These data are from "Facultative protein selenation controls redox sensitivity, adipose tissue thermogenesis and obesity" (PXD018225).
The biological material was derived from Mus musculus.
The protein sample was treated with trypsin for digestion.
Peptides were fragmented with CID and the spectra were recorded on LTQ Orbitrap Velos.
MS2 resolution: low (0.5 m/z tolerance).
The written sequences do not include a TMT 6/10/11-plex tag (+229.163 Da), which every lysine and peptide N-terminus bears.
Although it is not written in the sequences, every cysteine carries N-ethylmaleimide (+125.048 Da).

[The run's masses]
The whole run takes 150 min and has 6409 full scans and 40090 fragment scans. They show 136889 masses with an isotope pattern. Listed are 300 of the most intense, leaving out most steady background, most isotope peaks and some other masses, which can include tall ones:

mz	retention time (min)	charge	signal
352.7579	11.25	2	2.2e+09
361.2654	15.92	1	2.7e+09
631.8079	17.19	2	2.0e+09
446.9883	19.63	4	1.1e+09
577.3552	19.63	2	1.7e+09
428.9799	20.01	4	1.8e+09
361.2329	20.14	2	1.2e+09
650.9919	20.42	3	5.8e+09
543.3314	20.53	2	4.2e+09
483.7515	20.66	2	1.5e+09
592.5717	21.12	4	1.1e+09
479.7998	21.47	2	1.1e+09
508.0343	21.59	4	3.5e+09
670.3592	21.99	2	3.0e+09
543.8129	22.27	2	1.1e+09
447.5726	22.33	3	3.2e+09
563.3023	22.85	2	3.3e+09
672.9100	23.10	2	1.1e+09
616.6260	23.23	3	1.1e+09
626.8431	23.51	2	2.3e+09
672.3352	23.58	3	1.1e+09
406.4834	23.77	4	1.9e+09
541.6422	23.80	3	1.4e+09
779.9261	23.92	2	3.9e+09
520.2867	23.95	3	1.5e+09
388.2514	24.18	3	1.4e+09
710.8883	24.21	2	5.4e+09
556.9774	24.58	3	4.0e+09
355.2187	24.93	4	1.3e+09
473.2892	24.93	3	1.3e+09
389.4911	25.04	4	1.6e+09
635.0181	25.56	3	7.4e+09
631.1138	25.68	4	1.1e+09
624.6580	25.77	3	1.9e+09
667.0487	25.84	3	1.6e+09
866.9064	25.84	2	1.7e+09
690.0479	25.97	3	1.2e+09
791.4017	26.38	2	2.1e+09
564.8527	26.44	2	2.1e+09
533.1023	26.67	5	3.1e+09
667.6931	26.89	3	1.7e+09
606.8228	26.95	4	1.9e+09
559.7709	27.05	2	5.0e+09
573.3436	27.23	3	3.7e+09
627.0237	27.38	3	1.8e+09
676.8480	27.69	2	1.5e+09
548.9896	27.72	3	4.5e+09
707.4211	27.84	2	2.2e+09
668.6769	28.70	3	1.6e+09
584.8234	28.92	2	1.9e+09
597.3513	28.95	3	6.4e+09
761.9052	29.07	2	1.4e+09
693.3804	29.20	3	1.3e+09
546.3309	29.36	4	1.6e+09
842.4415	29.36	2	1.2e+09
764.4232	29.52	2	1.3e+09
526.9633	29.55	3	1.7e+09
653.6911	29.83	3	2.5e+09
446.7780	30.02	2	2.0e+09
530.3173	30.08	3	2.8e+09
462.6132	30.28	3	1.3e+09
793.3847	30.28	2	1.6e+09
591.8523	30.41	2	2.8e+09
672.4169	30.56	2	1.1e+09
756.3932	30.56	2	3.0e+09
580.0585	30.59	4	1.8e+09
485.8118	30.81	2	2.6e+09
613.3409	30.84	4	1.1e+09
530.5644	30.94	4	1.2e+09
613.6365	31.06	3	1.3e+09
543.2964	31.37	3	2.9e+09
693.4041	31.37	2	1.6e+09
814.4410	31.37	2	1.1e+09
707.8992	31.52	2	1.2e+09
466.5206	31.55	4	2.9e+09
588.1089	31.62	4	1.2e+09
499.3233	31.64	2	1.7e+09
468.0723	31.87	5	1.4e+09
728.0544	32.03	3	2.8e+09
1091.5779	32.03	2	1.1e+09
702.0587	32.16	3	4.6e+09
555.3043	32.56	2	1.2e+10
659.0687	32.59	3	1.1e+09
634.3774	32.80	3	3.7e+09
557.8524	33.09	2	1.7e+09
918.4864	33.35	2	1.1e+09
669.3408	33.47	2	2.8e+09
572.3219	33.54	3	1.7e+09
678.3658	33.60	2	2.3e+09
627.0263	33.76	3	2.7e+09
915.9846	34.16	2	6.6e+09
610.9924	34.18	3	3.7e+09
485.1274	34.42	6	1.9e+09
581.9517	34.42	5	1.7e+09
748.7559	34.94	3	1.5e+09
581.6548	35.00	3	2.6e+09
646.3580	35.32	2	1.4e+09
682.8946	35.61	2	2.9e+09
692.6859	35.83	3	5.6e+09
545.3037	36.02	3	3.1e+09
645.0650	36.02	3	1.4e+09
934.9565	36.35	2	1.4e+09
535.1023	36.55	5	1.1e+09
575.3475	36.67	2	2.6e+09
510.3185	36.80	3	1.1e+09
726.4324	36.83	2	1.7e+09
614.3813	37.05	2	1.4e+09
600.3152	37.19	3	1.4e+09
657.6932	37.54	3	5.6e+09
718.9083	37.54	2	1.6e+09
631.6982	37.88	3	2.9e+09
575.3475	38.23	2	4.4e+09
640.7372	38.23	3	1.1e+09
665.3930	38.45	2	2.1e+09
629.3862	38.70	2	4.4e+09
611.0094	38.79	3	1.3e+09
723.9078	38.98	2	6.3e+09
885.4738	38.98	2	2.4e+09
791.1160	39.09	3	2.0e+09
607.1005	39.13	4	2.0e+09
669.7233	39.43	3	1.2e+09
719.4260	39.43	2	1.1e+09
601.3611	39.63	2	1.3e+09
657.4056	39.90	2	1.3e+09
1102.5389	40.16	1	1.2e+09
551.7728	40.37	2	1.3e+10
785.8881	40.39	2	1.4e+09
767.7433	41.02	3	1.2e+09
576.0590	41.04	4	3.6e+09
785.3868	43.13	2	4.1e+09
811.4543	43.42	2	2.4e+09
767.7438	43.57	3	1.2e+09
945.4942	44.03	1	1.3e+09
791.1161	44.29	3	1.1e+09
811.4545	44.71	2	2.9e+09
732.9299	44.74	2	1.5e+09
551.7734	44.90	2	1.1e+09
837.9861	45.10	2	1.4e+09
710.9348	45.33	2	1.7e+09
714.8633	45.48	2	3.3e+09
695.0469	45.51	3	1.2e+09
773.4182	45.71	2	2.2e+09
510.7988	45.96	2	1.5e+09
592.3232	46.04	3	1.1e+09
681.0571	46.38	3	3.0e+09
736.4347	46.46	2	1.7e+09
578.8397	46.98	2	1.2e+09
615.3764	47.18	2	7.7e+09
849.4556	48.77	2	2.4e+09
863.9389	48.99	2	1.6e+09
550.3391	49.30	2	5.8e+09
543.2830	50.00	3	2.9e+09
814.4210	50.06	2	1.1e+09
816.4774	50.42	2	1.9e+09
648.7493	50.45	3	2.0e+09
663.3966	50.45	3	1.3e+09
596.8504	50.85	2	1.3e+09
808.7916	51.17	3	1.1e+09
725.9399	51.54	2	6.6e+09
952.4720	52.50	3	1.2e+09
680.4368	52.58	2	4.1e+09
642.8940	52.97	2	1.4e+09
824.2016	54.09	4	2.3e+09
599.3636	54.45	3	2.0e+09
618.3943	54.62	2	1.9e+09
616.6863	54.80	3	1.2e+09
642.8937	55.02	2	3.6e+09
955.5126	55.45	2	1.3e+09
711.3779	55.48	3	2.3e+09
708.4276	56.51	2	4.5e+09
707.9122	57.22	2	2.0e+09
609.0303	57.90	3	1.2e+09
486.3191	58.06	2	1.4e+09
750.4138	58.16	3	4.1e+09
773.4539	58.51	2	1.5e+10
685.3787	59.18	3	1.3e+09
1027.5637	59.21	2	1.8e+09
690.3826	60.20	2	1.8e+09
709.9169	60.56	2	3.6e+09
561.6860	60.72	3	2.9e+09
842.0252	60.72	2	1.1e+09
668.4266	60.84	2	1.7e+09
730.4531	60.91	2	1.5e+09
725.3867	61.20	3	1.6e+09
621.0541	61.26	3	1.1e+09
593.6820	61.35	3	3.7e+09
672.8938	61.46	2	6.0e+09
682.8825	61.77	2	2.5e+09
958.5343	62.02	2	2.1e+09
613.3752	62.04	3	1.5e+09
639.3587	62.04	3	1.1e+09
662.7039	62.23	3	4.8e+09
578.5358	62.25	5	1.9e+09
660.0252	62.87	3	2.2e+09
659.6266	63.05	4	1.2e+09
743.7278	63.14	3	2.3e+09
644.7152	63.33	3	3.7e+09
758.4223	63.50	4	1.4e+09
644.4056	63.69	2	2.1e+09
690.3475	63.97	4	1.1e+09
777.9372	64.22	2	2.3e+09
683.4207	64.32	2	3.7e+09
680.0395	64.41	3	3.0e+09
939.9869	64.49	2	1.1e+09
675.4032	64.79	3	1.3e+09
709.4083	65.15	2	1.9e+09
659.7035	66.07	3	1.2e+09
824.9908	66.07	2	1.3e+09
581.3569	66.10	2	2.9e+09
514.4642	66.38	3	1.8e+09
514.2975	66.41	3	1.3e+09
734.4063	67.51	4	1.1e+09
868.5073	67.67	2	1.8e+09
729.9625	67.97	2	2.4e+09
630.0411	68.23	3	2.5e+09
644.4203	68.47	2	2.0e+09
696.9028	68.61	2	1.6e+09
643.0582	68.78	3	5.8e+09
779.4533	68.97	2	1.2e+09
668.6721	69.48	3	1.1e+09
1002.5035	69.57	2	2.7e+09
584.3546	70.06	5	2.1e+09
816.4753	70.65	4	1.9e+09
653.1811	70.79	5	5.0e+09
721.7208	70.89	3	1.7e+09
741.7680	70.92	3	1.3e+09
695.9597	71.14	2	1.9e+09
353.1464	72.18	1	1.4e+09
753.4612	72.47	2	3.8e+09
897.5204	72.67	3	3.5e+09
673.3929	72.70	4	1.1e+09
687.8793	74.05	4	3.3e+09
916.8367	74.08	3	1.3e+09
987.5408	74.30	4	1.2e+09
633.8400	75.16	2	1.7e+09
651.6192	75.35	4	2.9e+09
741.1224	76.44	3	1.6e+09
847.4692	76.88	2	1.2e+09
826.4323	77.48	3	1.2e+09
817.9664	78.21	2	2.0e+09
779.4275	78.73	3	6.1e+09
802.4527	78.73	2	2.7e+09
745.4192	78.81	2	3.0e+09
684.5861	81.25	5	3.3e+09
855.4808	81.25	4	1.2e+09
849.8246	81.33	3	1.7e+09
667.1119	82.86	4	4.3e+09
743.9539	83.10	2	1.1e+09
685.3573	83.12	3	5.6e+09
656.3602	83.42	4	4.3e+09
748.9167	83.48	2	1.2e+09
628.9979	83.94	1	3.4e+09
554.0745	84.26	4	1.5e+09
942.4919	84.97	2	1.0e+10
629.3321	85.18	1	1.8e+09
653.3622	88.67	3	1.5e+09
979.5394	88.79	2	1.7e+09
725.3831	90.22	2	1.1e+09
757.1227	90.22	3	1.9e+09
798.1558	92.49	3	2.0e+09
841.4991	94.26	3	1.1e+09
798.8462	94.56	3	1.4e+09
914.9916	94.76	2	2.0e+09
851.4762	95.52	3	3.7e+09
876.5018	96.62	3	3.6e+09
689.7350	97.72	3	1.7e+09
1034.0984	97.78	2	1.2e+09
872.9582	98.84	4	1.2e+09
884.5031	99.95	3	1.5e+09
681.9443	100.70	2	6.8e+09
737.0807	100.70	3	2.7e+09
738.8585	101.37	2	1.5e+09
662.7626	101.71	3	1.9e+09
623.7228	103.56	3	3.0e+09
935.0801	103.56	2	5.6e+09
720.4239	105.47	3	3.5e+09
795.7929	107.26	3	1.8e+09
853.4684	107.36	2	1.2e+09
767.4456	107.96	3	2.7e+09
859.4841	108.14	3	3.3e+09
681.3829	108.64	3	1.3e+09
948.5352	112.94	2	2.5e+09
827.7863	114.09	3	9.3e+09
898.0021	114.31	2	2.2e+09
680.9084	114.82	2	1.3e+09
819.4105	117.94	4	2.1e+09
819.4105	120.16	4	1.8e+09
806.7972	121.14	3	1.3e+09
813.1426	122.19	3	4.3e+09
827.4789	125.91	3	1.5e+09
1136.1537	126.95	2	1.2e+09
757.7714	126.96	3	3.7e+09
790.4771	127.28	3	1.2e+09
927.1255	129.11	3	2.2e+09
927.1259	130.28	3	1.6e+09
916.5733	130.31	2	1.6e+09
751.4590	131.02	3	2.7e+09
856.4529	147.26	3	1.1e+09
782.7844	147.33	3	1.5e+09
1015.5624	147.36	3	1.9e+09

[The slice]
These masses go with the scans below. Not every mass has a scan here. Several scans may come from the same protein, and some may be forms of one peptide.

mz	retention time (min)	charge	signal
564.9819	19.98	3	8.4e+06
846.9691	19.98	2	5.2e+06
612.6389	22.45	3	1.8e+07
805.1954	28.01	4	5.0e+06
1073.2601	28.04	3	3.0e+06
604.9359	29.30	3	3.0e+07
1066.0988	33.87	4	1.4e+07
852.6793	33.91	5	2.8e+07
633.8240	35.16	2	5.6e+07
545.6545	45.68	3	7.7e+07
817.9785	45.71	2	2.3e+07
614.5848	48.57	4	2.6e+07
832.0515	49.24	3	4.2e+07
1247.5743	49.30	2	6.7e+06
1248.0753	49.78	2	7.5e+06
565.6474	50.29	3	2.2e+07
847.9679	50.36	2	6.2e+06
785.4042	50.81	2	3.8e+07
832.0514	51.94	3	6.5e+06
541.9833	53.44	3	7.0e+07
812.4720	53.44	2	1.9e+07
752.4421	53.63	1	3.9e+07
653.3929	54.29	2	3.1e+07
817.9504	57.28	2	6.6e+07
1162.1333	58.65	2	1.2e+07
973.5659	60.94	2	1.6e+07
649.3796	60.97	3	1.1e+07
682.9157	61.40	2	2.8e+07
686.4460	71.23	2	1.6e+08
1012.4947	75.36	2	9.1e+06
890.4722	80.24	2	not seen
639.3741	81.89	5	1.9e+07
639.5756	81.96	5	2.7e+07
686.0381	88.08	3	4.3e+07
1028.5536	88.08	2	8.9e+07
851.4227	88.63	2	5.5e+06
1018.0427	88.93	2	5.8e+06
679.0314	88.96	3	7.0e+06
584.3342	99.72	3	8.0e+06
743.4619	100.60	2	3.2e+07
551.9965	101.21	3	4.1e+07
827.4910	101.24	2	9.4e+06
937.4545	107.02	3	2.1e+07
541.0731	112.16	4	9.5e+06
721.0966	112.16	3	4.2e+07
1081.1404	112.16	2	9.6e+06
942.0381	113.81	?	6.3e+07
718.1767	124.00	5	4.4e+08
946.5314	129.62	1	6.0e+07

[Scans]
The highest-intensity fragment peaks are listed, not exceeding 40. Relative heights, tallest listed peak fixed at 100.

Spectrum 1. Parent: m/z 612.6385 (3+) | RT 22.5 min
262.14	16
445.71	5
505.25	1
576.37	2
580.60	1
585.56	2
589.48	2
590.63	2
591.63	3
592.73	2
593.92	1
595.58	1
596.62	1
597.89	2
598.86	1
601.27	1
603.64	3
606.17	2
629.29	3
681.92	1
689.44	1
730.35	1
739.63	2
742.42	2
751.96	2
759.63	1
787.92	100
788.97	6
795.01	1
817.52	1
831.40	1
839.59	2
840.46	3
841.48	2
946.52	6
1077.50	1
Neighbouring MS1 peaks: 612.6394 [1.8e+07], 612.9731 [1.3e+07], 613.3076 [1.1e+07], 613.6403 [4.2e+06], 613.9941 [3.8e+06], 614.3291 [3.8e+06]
Suggested sequence: QSMLQEMPERDSR, 99%
From: Ubiquinol-cytochrome-c reductase complex assembly factor 3 (Uqcc3, Q8K2T4)
Ion assignments: 262.14 y2, 445.71 y7^2+, 742.42 y6-17, 787.92 b11^2+, 946.52 b6

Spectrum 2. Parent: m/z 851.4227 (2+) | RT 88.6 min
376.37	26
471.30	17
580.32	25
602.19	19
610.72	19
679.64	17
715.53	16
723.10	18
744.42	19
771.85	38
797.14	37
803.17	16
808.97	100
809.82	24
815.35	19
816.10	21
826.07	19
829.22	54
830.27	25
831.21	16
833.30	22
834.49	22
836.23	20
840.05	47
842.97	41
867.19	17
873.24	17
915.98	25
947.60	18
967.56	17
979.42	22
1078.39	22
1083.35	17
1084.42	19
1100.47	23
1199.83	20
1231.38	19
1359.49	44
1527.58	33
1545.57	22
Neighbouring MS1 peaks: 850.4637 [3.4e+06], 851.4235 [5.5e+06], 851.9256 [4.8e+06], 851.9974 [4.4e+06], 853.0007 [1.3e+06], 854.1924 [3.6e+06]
Suggested sequence: LQMLNCCIER, 99%
From: Rab3 GTPase-activating protein catalytic subunit (Rab3gap1, Q80UJ7)
Ion assignments: 471.30 b2, 602.19 b3, 829.22 b5, 830.27 b5 iso1, 873.24 y5, 1083.35 y7-17, 1100.47 y7, 1231.38 y8, 1359.49 y9, 1527.58 b9

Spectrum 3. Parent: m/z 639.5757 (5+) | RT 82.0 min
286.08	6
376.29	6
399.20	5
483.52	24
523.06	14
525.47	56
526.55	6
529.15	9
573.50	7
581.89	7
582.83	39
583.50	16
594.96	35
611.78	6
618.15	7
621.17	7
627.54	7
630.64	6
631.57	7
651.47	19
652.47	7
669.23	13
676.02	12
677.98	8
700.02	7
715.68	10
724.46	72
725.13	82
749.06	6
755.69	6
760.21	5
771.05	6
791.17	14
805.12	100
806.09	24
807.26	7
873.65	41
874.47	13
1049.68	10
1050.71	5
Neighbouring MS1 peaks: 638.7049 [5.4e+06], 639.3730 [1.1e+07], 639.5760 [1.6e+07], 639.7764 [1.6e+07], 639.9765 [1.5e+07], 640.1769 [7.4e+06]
Suggested sequence: MISGRPAMDIPPIHPGMIPPKPLIR picked at isotope +1, 90%
From: Protein PRRC2C (Prrc2c, Q3TLH4)
Ion assignments: 525.47 y7^2+, 529.15 y12^3+, 581.89 y8^2+, 582.83 b14^3+, 594.96 b9^2+, 618.15 b4, 631.57 y15^3+, 651.47 b10^2+, 669.23 y16^3+, 676.02 y10^2+, 700.02 b11^2+, 715.68 b18^3+, 724.46 y11^2+, 805.12 b13^2+, 873.65 b14^2+, 1049.68 y7, 1050.71 y7 iso1

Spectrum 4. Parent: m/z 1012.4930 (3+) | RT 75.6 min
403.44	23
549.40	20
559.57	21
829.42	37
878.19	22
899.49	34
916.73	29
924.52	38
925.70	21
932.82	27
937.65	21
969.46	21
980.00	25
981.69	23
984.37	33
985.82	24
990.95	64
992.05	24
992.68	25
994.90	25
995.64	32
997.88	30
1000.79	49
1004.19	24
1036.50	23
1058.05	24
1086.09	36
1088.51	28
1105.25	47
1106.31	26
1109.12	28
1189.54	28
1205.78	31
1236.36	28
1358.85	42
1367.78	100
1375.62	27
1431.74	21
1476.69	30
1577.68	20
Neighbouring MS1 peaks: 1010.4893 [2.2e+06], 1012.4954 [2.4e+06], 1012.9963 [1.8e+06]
Suggested sequence: no reliable match

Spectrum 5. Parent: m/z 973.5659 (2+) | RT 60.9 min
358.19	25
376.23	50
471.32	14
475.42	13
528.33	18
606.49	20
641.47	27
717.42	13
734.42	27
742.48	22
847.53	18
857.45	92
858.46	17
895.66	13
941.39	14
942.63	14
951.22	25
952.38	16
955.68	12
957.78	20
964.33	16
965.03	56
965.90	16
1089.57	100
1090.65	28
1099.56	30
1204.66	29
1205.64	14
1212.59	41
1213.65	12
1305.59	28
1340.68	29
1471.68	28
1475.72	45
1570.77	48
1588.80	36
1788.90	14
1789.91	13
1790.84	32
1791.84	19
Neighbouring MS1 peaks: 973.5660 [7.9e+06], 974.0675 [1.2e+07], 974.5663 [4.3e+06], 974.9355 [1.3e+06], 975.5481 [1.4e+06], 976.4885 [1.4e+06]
Suggested sequence: QLGLTDNQIQMVK, 99%
From: Tumor necrosis factor receptor superfamily member 10B (Tnfrsf10b, Q9QZM4)
Ion assignments: 358.19 b1, 376.23 y1, 471.32 b2, 475.42 y2, 528.33 b3, 606.49 y3, 641.47 b4, 717.42 y4-17, 734.42 y4, 742.48 b5, 847.53 y5, 857.45 b6, 858.46 b6 iso1, 964.33 precursor-18^2+, 1089.57 y7, 1090.65 y7 iso1, 1099.56 b8, 1204.66 y8, 1205.64 y8 iso1, 1212.59 b9, 1213.65 b9 iso1, 1305.59 y9, 1340.68 b10, 1471.68 b11, 1475.72 y11, 1570.77 b12, 1588.80 y12

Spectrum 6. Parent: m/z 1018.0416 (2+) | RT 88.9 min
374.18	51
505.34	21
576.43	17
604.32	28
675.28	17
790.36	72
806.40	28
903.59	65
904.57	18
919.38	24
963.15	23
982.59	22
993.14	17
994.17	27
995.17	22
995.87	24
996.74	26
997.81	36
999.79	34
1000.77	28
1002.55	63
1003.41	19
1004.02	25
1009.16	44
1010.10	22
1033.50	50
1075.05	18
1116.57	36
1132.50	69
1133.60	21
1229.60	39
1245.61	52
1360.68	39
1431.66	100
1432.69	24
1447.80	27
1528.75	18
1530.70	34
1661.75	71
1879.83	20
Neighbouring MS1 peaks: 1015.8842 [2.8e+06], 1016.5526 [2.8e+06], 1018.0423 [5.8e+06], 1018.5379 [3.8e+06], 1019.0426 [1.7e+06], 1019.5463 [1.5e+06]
Suggested sequence: SSTVGEIVNLMSVDAQR, 99%
From: Multidrug resistance-associated protein 1 (Abcc1, O35379)
Ion assignments: 374.18 y3, 505.34 b3, 576.43 a4, 604.32 b4, 675.28 y6, 790.36 b6, 806.40 y7, 903.59 b7, 904.57 b7 iso1, 919.38 y8, 1002.55 b8, 1003.41 b8 iso1, 1009.16 precursor-18^2+, 1033.50 y9, 1116.57 b9, 1132.50 y10, 1133.60 y10 iso1, 1229.60 b10, 1245.61 y11, 1360.68 b11, 1431.66 y13, 1432.69 y13 iso1, 1447.80 b12, 1528.75 b13-18, 1530.70 y14, 1661.75 b14

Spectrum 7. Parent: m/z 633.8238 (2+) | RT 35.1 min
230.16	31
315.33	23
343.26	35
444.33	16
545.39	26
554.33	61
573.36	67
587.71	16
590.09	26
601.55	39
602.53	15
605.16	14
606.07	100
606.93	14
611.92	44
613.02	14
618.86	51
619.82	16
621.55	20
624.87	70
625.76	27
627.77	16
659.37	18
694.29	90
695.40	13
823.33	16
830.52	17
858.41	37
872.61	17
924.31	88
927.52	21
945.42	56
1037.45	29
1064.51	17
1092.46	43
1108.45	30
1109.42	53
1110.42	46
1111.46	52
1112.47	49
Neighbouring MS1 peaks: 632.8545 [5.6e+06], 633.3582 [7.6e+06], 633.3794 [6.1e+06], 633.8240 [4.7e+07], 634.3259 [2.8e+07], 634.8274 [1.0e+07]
Suggested sequence: LTEGCSFR, 99%
From: Small ribosomal subunit protein eS27 (Rps27, Q6ZWU9) (or a close relative)
Ion assignments: 315.33 a1, 343.26 b1, 444.33 b2, 545.39 a3, 573.36 b3, 624.87 precursor-18^2+, 694.29 y5, 695.40 y5 iso1, 823.33 y6, 858.41 b5, 924.31 y7, 927.52 b6-18, 945.42 b6, 1064.51 a7, 1092.46 b7

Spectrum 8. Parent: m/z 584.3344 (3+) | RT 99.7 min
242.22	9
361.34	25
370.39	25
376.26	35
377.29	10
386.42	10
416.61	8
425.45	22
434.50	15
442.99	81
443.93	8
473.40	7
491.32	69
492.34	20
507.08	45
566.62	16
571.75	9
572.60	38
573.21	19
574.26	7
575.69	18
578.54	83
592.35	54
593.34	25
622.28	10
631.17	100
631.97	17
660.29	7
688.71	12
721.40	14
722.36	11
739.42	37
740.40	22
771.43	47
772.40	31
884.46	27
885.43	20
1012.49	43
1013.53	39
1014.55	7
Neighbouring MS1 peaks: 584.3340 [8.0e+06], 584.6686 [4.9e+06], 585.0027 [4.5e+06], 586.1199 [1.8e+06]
Suggested sequence: SCLLLQFTDK, 99%
From: Ras-related protein Rab-2A (Rab2a, P53994) (or a close relative)
Ion assignments: 370.39 y4^2+, 376.26 y1, 377.29 y1 iso1, 386.42 b4^2+, 425.45 y5-18^2+, 434.50 y5^2+, 442.99 b5^2+, 473.40 y2-18, 491.32 y2, 492.34 y2 iso1, 507.08 b6^2+, 578.54 precursor-18^3+, 592.35 y3, 593.34 y3 iso1, 631.17 b8^2+, 688.71 b9^2+, 721.40 y4-18, 739.42 y4, 740.40 y4 iso1, 771.43 b4, 884.46 b5, 1012.49 b6

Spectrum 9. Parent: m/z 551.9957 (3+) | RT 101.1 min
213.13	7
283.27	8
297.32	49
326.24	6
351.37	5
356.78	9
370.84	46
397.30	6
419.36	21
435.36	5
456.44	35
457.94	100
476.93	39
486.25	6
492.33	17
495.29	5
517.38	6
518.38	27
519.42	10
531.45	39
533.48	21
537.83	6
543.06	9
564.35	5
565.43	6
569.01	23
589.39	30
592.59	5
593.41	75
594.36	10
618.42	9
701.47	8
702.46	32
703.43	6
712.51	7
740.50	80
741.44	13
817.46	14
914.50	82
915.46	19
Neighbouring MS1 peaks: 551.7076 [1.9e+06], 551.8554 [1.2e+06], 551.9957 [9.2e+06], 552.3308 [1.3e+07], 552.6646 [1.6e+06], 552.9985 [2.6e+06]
Suggested sequence: LLHFPDLAVFPR, 99%
From: Transforming growth factor beta activator LRRC32 (Lrrc32, G3XA59)
Ion assignments: 297.32 b3^2+, 370.84 b4^2+, 419.36 y3 or b5^2+, 456.44 b2, 457.94 y8^2+, 476.93 b6^2+, 518.38 y4, 519.42 y4 iso1, 531.45 y9^2+, 533.48 b7^2+, 565.43 a3, 569.01 b8^2+, 589.39 y5, 593.41 b3, 594.36 b3 iso1, 618.42 b9^2+, 702.46 y6, 703.43 y6 iso1, 712.51 a4, 740.50 b4 or b11^2+, 817.46 y7, 914.50 y8, 915.46 y8 iso1

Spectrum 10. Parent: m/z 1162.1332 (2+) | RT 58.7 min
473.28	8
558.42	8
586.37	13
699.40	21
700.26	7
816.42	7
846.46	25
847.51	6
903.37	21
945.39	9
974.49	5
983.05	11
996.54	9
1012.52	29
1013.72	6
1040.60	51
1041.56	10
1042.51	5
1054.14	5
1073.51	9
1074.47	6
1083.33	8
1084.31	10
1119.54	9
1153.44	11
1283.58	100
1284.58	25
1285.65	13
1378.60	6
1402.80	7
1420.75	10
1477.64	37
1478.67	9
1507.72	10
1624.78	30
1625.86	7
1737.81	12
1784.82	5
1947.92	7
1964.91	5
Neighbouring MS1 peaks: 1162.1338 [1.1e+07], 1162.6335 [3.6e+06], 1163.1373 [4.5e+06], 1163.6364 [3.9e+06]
Suggested sequence: ENILFGHPLQENYYK, 99%
From: Multidrug resistance-associated protein 1 (Abcc1, O35379)
Ion assignments: 473.28 b2, 558.42 a3, 586.37 b3, 699.40 b4, 700.26 b4 iso1, 816.42 y4, 846.46 b5, 847.51 b5 iso1, 903.37 b6, 945.39 y5, 983.05 y14^2+, 1012.52 a7, 1040.60 b7, 1041.56 b7 iso1, 1073.51 y6, 1074.47 y6 iso1, 1119.54 b8-18, 1283.58 y8, 1284.58 y8 iso1, 1378.60 b10, 1402.80 y9-18, 1420.75 y9, 1477.64 y10, 1478.67 y10 iso1, 1507.72 b11, 1624.78 y11, 1625.86 y11 iso1, 1737.81 y12, 1784.82 b13, 1947.92 b14, 1964.91 y14

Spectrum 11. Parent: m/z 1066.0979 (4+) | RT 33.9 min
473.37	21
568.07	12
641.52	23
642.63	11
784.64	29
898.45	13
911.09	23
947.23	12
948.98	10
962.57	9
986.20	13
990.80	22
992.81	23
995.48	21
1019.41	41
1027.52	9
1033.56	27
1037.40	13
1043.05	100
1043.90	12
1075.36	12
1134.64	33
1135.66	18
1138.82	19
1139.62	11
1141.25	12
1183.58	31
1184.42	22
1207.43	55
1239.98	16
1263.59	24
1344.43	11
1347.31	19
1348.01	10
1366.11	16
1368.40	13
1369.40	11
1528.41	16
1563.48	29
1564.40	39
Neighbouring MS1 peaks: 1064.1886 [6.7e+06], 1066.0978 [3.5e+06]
Suggested sequence: QEQHEEEKAPEVSPAQPKPGVAAPPEVAPAPK picked at isotope +2, 70% / QEQHEEEKAPEVSPAQ(+0.98)PKPGVAAPPEVAPAPK picked at isotope +1, 10% / anything else, 20%
Either deamidation, or the instrument picked a heavier isotope.
From: Protein PRRC2C (Prrc2c, Q3TLH4), if the peptide is right
Ion assignments (top candidate): 473.37 y2, 568.07 y9^2+, 641.52 y4, 642.63 y4 iso1, 784.64 b9^2+, 898.45 y23^3+, 911.09 b18^3+, 947.23 b12^2+, 962.57 b20^3+, 990.80 b13^2+, 992.81 y16^2+, 995.48 b21^3+, 1043.05 b23^3+, 1134.64 y9, 1135.66 y9 iso1, 1138.82 b16^2+, 1183.58 b27^3+, 1207.43 b28^3+, 1366.11 b18^2+, 1563.48 b23^2+

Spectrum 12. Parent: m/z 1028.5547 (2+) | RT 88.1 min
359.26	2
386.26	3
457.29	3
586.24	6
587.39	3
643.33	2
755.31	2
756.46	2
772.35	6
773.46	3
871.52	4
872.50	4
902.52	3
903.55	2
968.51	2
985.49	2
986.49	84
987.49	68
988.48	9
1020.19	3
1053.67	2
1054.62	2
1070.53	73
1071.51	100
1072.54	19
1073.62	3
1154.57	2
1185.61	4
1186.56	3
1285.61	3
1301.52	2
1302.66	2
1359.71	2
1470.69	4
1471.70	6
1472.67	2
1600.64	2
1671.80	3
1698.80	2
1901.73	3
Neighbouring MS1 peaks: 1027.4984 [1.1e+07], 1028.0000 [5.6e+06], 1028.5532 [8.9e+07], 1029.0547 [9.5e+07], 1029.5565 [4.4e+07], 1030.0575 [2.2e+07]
Suggested sequence: GVAEGEVDPAFGPLEALR, 99%
From: Alpha-1,3-mannosyl-glycoprotein 4-beta-N-acetylglucosaminyltransferase B (Mgat4b, Q812F8)
Ion assignments: 359.26 y3, 386.26 b2, 457.29 b3, 586.24 b4, 587.39 b4 iso1, 643.33 b5, 772.35 b6, 773.46 b6 iso1, 871.52 b7, 902.52 y8, 968.51 b8-18, 986.49 b8, 1070.53 y10, 1154.57 b10, 1185.61 y11, 1186.56 y11 iso1, 1301.52 b11, 1302.66 b11 iso1, 1470.69 y14

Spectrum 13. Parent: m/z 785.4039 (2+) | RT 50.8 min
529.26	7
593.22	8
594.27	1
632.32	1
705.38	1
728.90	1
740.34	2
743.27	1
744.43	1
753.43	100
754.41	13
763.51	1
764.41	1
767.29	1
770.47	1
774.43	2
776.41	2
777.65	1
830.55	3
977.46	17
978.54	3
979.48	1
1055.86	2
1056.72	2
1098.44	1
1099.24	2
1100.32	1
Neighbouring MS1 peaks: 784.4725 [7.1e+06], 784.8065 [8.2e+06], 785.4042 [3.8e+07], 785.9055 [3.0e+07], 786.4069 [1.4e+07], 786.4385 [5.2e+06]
Suggested sequence: TM(+15.99)DFPTPAAAFR, 90%
From: NFU1 iron-sulfur cluster scaffold homolog, mitochondrial (Nfu1, Q9QZ23)
Ion assignments: 593.22 b3, 594.27 b3 iso1, 776.41 precursor-18^2+, 830.55 y8, 977.46 y9, 978.54 y9 iso1

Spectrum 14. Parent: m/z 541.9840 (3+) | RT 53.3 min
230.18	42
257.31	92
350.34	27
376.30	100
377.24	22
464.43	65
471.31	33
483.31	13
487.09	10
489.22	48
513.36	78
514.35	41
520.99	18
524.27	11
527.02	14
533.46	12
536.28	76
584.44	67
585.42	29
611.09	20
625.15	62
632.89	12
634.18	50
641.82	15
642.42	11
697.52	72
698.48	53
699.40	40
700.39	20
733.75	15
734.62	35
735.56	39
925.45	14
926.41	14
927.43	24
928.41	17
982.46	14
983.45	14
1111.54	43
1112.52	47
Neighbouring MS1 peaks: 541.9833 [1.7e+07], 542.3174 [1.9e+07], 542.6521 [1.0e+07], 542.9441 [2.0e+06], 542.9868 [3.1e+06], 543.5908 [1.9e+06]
Suggested sequence: LQLLCGEHK, 99%
From: Metaxin-1 (Mtx1, P47802)
Ion assignments: 257.31 y2^2+, 350.34 y4^2+, 376.30 y1, 377.24 y1 iso1, 464.43 y5^2+, 471.31 b2, 513.36 y2, 520.99 y6^2+, 536.28 precursor-18^3+, 584.44 b3, 585.42 b3 iso1, 625.15 b8^2+, 641.82 y8^2+, 642.42 y3, 697.52 b4, 925.45 b5, 927.43 y5, 928.41 y5 iso1, 982.46 b6, 1111.54 b7

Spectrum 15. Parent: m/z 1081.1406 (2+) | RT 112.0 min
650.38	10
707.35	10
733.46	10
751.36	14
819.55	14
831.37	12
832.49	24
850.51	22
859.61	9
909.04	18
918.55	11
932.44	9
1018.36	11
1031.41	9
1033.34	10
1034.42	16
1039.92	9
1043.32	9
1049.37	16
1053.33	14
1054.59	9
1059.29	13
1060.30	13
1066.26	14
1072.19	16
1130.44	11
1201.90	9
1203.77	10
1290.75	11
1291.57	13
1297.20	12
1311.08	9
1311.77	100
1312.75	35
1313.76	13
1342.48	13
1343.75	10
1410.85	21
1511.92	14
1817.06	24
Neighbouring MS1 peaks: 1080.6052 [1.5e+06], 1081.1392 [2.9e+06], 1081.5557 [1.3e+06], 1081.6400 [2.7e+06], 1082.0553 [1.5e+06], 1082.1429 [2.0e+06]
Suggested sequence: DPAHTVPELIELLQK, 90%
From: Pumilio homolog 3 (Pum3, Q8BKS9)
Ion assignments: 650.38 b4, 733.46 b5-18, 751.36 b5, 832.49 b6-18, 850.51 b6, 859.61 y5, 909.04 y14^2+, 1072.19 precursor-18^2+, 1311.77 y9, 1312.75 y9 iso1, 1410.85 y10, 1511.92 y11, 1817.06 y14

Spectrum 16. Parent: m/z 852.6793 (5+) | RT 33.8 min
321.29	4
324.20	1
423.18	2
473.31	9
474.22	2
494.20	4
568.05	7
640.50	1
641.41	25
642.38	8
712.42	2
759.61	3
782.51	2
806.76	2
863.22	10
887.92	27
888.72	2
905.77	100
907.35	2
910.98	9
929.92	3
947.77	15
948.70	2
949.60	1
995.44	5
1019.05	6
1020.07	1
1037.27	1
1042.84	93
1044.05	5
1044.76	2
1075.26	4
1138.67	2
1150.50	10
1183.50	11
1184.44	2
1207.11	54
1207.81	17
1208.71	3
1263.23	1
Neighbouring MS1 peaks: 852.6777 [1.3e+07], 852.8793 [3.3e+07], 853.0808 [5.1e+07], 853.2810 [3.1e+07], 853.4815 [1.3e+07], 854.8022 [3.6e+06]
Suggested sequence: QEQHEEEKAPEVSPAQPKPGVAAPPEVAPAPK, 90%
From: Protein PRRC2C (Prrc2c, Q3TLH4)
Ion assignments: 321.29 y4^2+, 473.31 y2, 474.22 y2 iso1, 568.05 y9^2+, 641.41 y4, 642.38 y4 iso1, 712.42 y5, 759.61 b16^3+, 863.22 b5-18, 910.98 b18^3+, 995.44 b21^3+, 1019.05 b22^3+, 1042.84 b23^3+, 1150.50 b26^3+, 1183.50 b27^3+, 1207.11 b28^3+

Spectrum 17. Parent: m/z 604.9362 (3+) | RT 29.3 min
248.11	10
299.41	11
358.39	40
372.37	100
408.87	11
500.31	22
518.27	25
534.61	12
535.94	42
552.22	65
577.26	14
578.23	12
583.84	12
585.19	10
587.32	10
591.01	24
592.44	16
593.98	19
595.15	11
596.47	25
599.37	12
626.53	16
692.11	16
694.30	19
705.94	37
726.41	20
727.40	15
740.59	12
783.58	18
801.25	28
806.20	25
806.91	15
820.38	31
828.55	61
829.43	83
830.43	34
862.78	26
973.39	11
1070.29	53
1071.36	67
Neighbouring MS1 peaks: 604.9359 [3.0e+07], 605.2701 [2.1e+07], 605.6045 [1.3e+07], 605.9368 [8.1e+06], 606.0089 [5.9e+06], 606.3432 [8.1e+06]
Suggested sequence: MRPEPGGCCCR, 90%
From: Serine palmitoyltransferase 2 (Sptlc2, P97363)
Ion assignments: 372.37 b4^2+, 500.31 b2-17, 535.94 y7^2+, 596.47 b3-18, 705.94 b9^2+, 726.41 b4-17, 973.39 y6, 1070.29 y7

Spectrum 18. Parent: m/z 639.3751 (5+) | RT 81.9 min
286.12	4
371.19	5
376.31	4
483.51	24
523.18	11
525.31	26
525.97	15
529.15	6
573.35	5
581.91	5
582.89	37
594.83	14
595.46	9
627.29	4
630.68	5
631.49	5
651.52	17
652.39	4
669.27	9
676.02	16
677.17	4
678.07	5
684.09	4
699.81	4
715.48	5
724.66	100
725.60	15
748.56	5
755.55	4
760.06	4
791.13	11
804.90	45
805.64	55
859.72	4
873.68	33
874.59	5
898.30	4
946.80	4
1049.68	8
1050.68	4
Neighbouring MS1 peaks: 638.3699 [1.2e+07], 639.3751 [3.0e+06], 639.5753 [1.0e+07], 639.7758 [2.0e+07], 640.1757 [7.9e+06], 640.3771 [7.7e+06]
Suggested sequence: MISGRPAMDIPPIHPGMIPPKPLIR, 90%
From: Protein PRRC2C (Prrc2c, Q3TLH4)
Ion assignments: 525.31 y7^2+, 581.91 y8^2+, 582.89 b14^3+, 594.83 b9^2+, 651.52 b10^2+, 669.27 y16^3+, 676.02 y10^2+, 724.66 y11^2+, 748.56 b12^2+, 804.90 b13^2+, 873.68 b14^2+, 898.30 y14^2+, 946.80 y15^2+, 1049.68 y7, 1050.68 y7 iso1

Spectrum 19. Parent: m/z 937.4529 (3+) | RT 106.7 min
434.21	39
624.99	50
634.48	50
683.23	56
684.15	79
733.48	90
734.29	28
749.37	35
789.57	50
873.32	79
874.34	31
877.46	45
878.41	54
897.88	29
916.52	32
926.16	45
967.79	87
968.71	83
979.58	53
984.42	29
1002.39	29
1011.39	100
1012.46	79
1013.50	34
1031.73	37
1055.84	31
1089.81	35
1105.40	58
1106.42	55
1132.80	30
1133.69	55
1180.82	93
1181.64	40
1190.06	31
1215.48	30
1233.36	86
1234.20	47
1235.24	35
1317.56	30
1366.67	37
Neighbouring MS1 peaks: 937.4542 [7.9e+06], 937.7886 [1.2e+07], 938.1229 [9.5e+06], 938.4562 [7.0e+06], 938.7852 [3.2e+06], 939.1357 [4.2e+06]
Suggested sequence: VMEMYQPSAVVLQCGADSLSGDR, 90%
From: Histone deacetylase 2 (Hdac2, P70288)
Ion assignments: 434.21 y4, 634.48 y6, 749.37 y7, 789.57 b12^2+, 877.46 y9, 967.79 b14^2+, 1011.39 b6, 1012.46 b6 iso1, 1031.73 b16^2+, 1105.40 y10, 1132.80 b18^2+, 1215.48 y11-18, 1233.36 y11, 1234.20 y11 iso1

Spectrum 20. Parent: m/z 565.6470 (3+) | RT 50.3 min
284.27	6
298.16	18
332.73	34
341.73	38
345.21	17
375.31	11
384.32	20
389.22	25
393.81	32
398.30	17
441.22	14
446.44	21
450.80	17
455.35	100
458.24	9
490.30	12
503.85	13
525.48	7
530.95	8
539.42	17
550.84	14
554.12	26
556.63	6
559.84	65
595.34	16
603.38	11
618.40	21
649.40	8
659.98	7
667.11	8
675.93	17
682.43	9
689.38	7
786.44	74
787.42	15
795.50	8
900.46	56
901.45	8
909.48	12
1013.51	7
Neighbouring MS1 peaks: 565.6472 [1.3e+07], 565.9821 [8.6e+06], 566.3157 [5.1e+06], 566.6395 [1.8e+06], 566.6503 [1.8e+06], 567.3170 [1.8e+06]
Suggested sequence: DIHSINPAQLMAR, 99%
From: STARD3 N-terminal-like protein (Stard3nl, Q9DCI3)
Ion assignments: 298.16 b3^2+, 341.73 b4^2+, 345.21 b1 or y6^2+, 393.81 y7^2+, 398.30 b5^2+, 446.44 b6-18^2+, 450.80 y8^2+, 455.35 b6^2+, 458.24 b2, 490.30 y4, 503.85 b7^2+, 539.42 b8^2+, 550.84 y10^2+, 559.84 precursor-18^3+, 595.34 b3, 603.38 b9^2+, 618.40 y5, 659.98 b10^2+, 667.11 y12-18^2+, 675.93 y12^2+, 682.43 b4, 689.38 y6, 786.44 y7, 787.42 y7 iso1, 795.50 b5, 900.46 y8, 901.45 y8 iso1, 909.48 b6, 1013.51 y9

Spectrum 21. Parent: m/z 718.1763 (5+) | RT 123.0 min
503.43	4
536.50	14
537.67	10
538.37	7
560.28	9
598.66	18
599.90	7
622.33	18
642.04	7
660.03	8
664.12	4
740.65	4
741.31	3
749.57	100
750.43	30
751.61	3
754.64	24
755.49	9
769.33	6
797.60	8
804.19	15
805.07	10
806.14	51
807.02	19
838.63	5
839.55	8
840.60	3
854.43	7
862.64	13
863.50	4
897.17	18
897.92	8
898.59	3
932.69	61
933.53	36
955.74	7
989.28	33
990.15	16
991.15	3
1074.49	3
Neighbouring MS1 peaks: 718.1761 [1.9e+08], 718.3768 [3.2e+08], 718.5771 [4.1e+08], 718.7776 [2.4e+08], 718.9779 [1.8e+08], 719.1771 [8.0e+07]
Suggested sequence: LEFTVDAAM(+15.99)VAVSNGDLVETVYTHDMRK picked at isotope +1, 25% / anything else, 75%
From: Transcription initiation factor TFIID subunit 2 (Taf2, B9EJX5), if the peptide is right
Ion assignments: no ion series assigned

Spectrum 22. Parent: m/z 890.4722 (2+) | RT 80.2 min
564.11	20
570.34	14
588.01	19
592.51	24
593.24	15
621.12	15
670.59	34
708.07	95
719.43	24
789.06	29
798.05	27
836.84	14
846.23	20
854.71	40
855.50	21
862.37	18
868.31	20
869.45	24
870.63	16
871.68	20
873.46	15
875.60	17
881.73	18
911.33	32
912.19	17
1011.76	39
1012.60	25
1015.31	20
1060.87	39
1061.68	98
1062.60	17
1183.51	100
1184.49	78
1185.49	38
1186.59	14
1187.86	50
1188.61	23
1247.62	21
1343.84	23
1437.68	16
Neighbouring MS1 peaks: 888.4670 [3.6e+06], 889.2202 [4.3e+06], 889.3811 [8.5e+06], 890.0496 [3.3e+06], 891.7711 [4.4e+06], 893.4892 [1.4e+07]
Suggested sequence: no confident match

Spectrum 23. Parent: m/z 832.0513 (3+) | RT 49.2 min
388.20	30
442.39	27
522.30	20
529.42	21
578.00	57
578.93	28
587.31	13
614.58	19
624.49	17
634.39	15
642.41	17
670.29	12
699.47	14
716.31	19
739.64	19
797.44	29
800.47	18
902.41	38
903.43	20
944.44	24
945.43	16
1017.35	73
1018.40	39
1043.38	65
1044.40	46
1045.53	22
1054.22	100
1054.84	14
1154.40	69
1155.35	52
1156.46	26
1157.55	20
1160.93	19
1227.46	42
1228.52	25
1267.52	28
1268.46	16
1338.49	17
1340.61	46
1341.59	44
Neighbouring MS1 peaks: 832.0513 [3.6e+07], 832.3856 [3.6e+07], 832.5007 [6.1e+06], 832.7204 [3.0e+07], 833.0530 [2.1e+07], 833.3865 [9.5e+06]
Suggested sequence: NQDECVIALHDCNGDVNR, 99%
From: Ubiquitin-associated protein 2-like (Ubap2l, Q80X50)
Ion assignments: 388.20 y3, 522.30 b6^2+, 578.00 y9^2+, 587.31 b3, 634.39 y10^2+, 716.31 b4, 739.64 b10^2+, 902.41 y7, 903.43 y7 iso1, 944.44 b5, 945.43 b5 iso1, 1017.35 y8, 1018.40 y8 iso1, 1043.38 b6, 1044.40 b6 iso1, 1054.22 b15^2+, 1154.40 y9, 1155.35 y9 iso1, 1160.93 b17^2+, 1227.46 b8, 1228.52 b8 iso1, 1267.52 y10, 1268.46 y10 iso1, 1338.49 y11, 1340.61 b9, 1341.59 b9 iso1

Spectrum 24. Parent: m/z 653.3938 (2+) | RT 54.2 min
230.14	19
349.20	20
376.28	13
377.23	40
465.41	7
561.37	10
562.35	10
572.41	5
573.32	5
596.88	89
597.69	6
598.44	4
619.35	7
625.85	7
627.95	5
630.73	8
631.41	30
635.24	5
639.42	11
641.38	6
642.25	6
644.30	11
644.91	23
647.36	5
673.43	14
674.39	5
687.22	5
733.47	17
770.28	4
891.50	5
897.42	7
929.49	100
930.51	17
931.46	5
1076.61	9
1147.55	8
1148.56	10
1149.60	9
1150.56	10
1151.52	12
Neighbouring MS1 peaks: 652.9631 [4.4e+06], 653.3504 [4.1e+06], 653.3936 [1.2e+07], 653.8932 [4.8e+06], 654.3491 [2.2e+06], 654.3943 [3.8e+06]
Suggested sequence: FPVNGWK, 99%
From: Phosphatidylinositol-3-phosphate phosphatase MTMR1 (Mtmr1, Q9Z2C4)
Ion assignments: 349.20 a1, 376.28 y1, 377.23 b1, 465.41 y6^2+, 562.35 y2, 573.32 b3, 619.35 y3, 644.30 precursor-18^2+, 733.47 y4, 929.49 y6, 930.51 b6, 931.46 b6 iso1

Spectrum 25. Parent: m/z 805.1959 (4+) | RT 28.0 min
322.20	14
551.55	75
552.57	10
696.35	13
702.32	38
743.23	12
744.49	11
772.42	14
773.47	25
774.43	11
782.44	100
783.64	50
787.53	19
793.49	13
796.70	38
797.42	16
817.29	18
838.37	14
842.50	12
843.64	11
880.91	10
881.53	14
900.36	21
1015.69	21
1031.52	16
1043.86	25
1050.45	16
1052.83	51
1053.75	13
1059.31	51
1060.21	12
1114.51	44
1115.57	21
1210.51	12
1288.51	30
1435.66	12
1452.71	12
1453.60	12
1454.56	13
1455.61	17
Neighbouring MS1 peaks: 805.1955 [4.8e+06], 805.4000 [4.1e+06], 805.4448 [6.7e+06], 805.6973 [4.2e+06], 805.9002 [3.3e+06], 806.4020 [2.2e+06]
Suggested sequence: NPSSQVSGQPFVQTTNQSPPSSKK, 90%
From: Poly(A) RNA polymerase, mitochondrial (Mtpap, Q9D0D3)
Ion assignments: 551.55 y6^2+, 702.32 y15^3+, 743.23 b5, 793.49 b13^2+, 817.29 y11^2+, 842.50 b6, 880.91 y12^2+, 1015.69 b17^2+, 1052.83 y15^2+, 1059.31 b18^2+, 1114.51 b9, 1115.57 b9 iso1

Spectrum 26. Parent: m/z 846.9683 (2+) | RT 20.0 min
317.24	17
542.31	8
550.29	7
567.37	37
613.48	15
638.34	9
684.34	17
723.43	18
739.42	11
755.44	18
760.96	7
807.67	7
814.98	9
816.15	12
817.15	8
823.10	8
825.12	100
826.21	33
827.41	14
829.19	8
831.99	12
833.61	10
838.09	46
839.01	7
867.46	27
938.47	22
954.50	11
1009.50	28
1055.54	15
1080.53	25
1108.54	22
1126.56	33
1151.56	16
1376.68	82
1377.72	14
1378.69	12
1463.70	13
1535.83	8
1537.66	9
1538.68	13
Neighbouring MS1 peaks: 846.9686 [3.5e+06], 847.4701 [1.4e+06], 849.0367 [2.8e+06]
Suggested sequence: SPQAAAAGATAPPTPR, 99%
From: Vezatin (Vezt, Q3ZK22)
Ion assignments: 317.24 b1, 542.31 b3, 550.29 y5-17, 567.37 y5, 613.48 b4, 638.34 y6, 684.34 b5, 739.42 y7, 755.44 b6, 838.09 precursor-18^2+, 867.46 y9, 938.47 y10, 954.50 b9, 1009.50 y11, 1055.54 b10, 1080.53 y12, 1108.54 b11-18, 1126.56 b11, 1151.56 y13, 1376.68 y15, 1377.72 y15 iso1

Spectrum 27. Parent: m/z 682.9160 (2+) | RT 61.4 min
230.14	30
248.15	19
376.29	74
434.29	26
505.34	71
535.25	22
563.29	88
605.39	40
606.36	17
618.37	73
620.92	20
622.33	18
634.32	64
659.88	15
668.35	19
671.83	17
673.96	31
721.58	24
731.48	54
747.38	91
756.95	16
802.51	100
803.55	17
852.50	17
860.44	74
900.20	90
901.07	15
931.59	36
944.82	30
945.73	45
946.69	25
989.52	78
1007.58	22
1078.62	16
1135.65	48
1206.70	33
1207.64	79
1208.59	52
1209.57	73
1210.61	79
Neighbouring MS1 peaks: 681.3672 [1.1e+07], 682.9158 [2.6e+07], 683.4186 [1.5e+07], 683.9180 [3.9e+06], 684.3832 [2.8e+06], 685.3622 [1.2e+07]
Suggested sequence: GFEALIEK, 99%
From: Phosphatidylinositol-3-phosphate phosphatase MTMR1 (Mtmr1, Q9Z2C4)
Ion assignments: 376.29 y1, 434.29 b2, 505.34 y2, 535.25 a3, 563.29 b3, 618.37 y3, 634.32 b4, 673.96 precursor-18^2+, 731.48 y4, 747.38 b5, 802.51 y5, 803.55 y5 iso1, 860.44 b6, 931.59 y6, 989.52 b7, 1078.62 y7

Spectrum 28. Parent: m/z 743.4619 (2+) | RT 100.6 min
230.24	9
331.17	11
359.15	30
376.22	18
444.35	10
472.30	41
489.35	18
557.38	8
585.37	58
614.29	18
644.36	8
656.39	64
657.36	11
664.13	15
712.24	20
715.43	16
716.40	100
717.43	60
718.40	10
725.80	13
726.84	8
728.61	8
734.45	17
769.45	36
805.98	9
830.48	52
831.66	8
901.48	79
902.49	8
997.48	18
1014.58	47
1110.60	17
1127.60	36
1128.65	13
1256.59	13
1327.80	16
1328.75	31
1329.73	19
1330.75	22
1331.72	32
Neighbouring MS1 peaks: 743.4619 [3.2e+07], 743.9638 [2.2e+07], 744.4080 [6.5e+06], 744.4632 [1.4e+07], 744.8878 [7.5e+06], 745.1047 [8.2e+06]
Suggested sequence: ELLALCLK, 99%
From: 60S ribosomal export protein NMD3 (Nmd3, Q99L48)
Ion assignments: 331.17 a1, 359.15 b1, 376.22 y1, 444.35 a2, 472.30 b2, 489.35 y2, 557.38 a3, 585.37 b3, 656.39 b4, 657.36 b4 iso1, 734.45 precursor-18^2+, 769.45 b5, 830.48 y4, 831.66 y4 iso1, 901.48 y5, 902.49 y5 iso1, 997.48 b6, 1014.58 y6, 1110.60 b7, 1127.60 y7, 1128.65 y7 iso1

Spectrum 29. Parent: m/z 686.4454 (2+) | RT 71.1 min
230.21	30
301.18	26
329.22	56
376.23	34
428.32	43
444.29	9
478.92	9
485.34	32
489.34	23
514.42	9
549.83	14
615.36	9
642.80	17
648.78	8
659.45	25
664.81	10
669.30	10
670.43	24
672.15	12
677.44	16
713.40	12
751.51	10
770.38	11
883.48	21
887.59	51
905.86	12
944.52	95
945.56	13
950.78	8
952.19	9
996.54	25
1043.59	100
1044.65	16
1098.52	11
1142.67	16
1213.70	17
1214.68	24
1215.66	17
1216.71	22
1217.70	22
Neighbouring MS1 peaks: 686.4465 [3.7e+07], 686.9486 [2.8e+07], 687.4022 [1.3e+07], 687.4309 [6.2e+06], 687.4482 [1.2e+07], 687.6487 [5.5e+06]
Suggested sequence: VVGPMGLLK, 99%
From: Multidrug resistance-associated protein 1 (Abcc1, O35379)
Ion assignments: 301.18 a1, 329.22 b1, 376.23 y1, 428.32 b2, 444.29 y6^2+, 485.34 b3, 489.34 y2, 659.45 y4, 677.44 precursor-18^2+, 713.40 b5, 770.38 b6, 883.48 b7, 887.59 y6, 944.52 y7, 945.56 y7 iso1, 996.54 b8, 1043.59 y8, 1044.65 y8 iso1

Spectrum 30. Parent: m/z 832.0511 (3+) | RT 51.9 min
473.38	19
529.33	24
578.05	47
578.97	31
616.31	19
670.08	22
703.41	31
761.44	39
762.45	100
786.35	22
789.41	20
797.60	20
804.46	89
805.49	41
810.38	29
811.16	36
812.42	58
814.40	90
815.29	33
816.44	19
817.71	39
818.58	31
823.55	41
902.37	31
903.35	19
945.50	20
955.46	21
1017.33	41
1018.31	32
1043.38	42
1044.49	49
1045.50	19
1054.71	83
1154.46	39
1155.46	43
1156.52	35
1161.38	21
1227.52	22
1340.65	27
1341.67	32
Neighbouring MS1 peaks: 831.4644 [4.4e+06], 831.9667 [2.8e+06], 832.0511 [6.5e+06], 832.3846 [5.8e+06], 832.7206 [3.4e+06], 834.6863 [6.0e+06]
Same precursor as scan 23, but 3 min later. Shared peaks include that scan's b6, b8, b9, y7, y8, y9 and y9^2+.
Suggested sequence: NQDECVIALHDCNGDVNR, 90%
From: Ubiquitin-associated protein 2-like (Ubap2l, Q80X50)
Ion assignments: 578.05 y9^2+, 670.08 y11^2+, 902.37 y7, 903.35 y7 iso1, 945.50 y15-18^2+, 1017.33 y8, 1018.31 y8 iso1, 1043.38 b6, 1154.46 y9, 1227.52 b8, 1340.65 b9

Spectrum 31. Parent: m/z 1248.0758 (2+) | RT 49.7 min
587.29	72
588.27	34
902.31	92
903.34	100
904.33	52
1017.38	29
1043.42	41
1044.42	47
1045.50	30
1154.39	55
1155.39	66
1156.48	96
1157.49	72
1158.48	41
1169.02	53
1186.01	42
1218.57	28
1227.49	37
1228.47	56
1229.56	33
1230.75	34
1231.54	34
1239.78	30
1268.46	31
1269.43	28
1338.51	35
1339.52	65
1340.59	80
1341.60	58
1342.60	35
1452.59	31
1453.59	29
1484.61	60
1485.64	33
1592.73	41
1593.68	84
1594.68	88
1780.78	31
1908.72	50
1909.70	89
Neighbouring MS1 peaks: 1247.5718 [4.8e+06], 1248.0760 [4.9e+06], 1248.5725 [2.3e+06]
Suggested sequence: NQDECVIALHDCNGDVNR picked at isotope +1, 60% / NQDECVIALHDCN(+0.98)GDVNR, 25% / anything else, 15%
Either deamidation, or the instrument picked a heavier isotope.
From: Ubiquitin-associated protein 2-like (Ubap2l, Q80X50)
Ion assignments (top candidate): 587.29 b3, 588.27 b3 iso1, 902.31 y7, 1017.38 y8, 1043.42 b6, 1154.39 y9, 1156.48 b7, 1157.49 b7 iso1, 1227.49 b8, 1338.51 y11, 1340.59 b9, 1341.60 b9 iso1, 1592.73 b11

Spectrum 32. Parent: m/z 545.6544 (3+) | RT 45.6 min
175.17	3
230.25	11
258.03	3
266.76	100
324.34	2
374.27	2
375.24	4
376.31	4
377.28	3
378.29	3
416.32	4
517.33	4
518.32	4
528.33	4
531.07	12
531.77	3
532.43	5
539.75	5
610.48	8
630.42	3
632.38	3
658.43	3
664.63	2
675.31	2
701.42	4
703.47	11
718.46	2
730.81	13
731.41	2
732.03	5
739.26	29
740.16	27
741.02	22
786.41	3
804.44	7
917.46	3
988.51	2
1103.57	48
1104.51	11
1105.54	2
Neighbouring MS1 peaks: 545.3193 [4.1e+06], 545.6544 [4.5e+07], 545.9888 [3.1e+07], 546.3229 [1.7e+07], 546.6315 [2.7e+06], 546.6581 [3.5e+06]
Suggested sequence: WTWTIADKR, 99%
From: Very long chain fatty acid elongase 4 (Elovl4, Q9EQC4)
Ion assignments: 175.17 y1, 266.76 y2^2+, 324.34 y3^2+, 517.33 b2, 532.43 y2, 610.48 y8^2+, 630.42 y3-17, 701.42 y4-17, 703.47 b3, 718.46 y4, 730.81 b8^2+, 786.41 b4-18, 804.44 b4, 917.46 b5, 988.51 b6, 1103.57 b7, 1104.51 b7 iso1

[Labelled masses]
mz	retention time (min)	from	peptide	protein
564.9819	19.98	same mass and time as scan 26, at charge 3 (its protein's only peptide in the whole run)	SPQAAAAGATAPPTPR	Vezt (rests on one peptide)
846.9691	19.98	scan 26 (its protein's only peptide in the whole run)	SPQAAAAGATAPPTPR	Vezt (rests on one peptide)
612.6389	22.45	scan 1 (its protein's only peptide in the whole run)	QSMLQEMPERDSR	Uqcc3 (rests on one peptide)
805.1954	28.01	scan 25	NPSSQVSGQPFVQTTNQSPPSSKK	Mtpap
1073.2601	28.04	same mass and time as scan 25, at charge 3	NPSSQVSGQPFVQTTNQSPPSSKK	Mtpap
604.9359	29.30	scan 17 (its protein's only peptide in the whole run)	MRPEPGGCCCR	Sptlc2 (rests on one peptide)
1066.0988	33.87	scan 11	QEQHEEEKAPEVSPAQPKPGVAAPPEVAPAPK picked at isotope +2 (uncertain)	Prrc2c, if the peptide is right
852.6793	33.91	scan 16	QEQHEEEKAPEVSPAQPKPGVAAPPEVAPAPK	Prrc2c
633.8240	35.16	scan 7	LTEGCSFR	Rps27 (or a close relative)
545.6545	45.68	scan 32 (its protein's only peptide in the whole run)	WTWTIADKR	Elovl4 (rests on one peptide)
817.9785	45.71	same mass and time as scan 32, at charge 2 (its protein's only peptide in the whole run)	WTWTIADKR	Elovl4 (rests on one peptide)
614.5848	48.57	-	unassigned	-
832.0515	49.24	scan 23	NQDECVIALHDCNGDVNR	Ubap2l
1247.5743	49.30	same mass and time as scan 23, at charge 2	NQDECVIALHDCNGDVNR	Ubap2l
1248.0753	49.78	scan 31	NQDECVIALHDCNGDVNR picked at isotope +1 (uncertain)	Ubap2l
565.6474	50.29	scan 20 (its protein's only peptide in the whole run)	DIHSINPAQLMAR	Stard3nl (rests on one peptide)
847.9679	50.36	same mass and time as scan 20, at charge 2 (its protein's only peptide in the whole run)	DIHSINPAQLMAR	Stard3nl (rests on one peptide)
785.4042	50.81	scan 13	TM(+15.99)DFPTPAAAFR	Nfu1
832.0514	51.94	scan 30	NQDECVIALHDCNGDVNR	Ubap2l
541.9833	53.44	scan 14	LQLLCGEHK	Mtx1
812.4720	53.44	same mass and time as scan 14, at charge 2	LQLLCGEHK	Mtx1
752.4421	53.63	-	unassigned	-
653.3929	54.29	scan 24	FPVNGWK	Mtmr1
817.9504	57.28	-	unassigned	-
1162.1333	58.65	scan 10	ENILFGHPLQENYYK	Abcc1
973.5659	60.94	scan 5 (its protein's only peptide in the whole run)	QLGLTDNQIQMVK	Tnfrsf10b (rests on one peptide)
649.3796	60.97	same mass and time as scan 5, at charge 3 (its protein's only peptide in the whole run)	QLGLTDNQIQMVK	Tnfrsf10b (rests on one peptide)
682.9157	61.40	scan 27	GFEALIEK	Mtmr1
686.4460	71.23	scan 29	VVGPMGLLK	Abcc1
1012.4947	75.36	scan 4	unassigned	-
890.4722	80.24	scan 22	unassigned	-
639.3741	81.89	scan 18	MISGRPAMDIPPIHPGMIPPKPLIR	Prrc2c
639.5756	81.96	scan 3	MISGRPAMDIPPIHPGMIPPKPLIR picked at isotope +1	Prrc2c
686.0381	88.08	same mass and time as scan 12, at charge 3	GVAEGEVDPAFGPLEALR	Mgat4b
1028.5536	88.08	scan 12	GVAEGEVDPAFGPLEALR	Mgat4b
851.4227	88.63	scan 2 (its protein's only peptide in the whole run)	LQMLNCCIER	Rab3gap1 (rests on one peptide)
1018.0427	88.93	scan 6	SSTVGEIVNLMSVDAQR	Abcc1
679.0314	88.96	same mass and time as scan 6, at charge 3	SSTVGEIVNLMSVDAQR	Abcc1
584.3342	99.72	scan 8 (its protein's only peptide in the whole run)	SCLLLQFTDK	Rab2a (or a close relative) (rests on one peptide)
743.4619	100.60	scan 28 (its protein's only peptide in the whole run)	ELLALCLK	Nmd3 (rests on one peptide)
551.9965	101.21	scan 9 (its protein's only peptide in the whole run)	LLHFPDLAVFPR	Lrrc32 (rests on one peptide)
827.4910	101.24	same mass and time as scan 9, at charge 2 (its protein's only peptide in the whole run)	LLHFPDLAVFPR	Lrrc32 (rests on one peptide)
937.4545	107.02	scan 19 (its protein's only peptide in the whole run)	VMEMYQPSAVVLQCGADSLSGDR	Hdac2 (rests on one peptide)
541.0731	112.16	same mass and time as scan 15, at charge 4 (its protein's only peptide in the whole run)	DPAHTVPELIELLQK	Pum3 (rests on one peptide)
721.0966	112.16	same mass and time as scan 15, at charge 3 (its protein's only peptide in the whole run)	DPAHTVPELIELLQK	Pum3 (rests on one peptide)
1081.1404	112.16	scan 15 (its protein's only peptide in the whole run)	DPAHTVPELIELLQK	Pum3 (rests on one peptide)
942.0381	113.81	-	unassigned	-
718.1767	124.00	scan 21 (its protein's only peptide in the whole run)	LEFTVDAAM(+15.99)VAVSNGDLVETVYTHDMRK picked at isotope +1 (only a guess)	Taf2, if the peptide is right (rests on one peptide)
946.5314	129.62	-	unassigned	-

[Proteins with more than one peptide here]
- Scans 3, 16 and 18: 2 peptides of Protein PRRC2C (Prrc2c, Q3TLH4). These scans cover residues 90-121 and 724-748 of its 2846 residues. Scan 11 may belong here too.
- Scans 6, 10 and 29: 3 peptides of Multidrug resistance-associated protein 1 (Abcc1, O35379). These scans cover residues 418-434, 724-738 and 810-818 of its 1528 residues.
- Scans 24 and 27: 2 peptides of Phosphatidylinositol-3-phosphate phosphatase MTMR1 (Mtmr1, Q9Z2C4). These scans cover residues 226-232 and 469-476 of its 669 residues.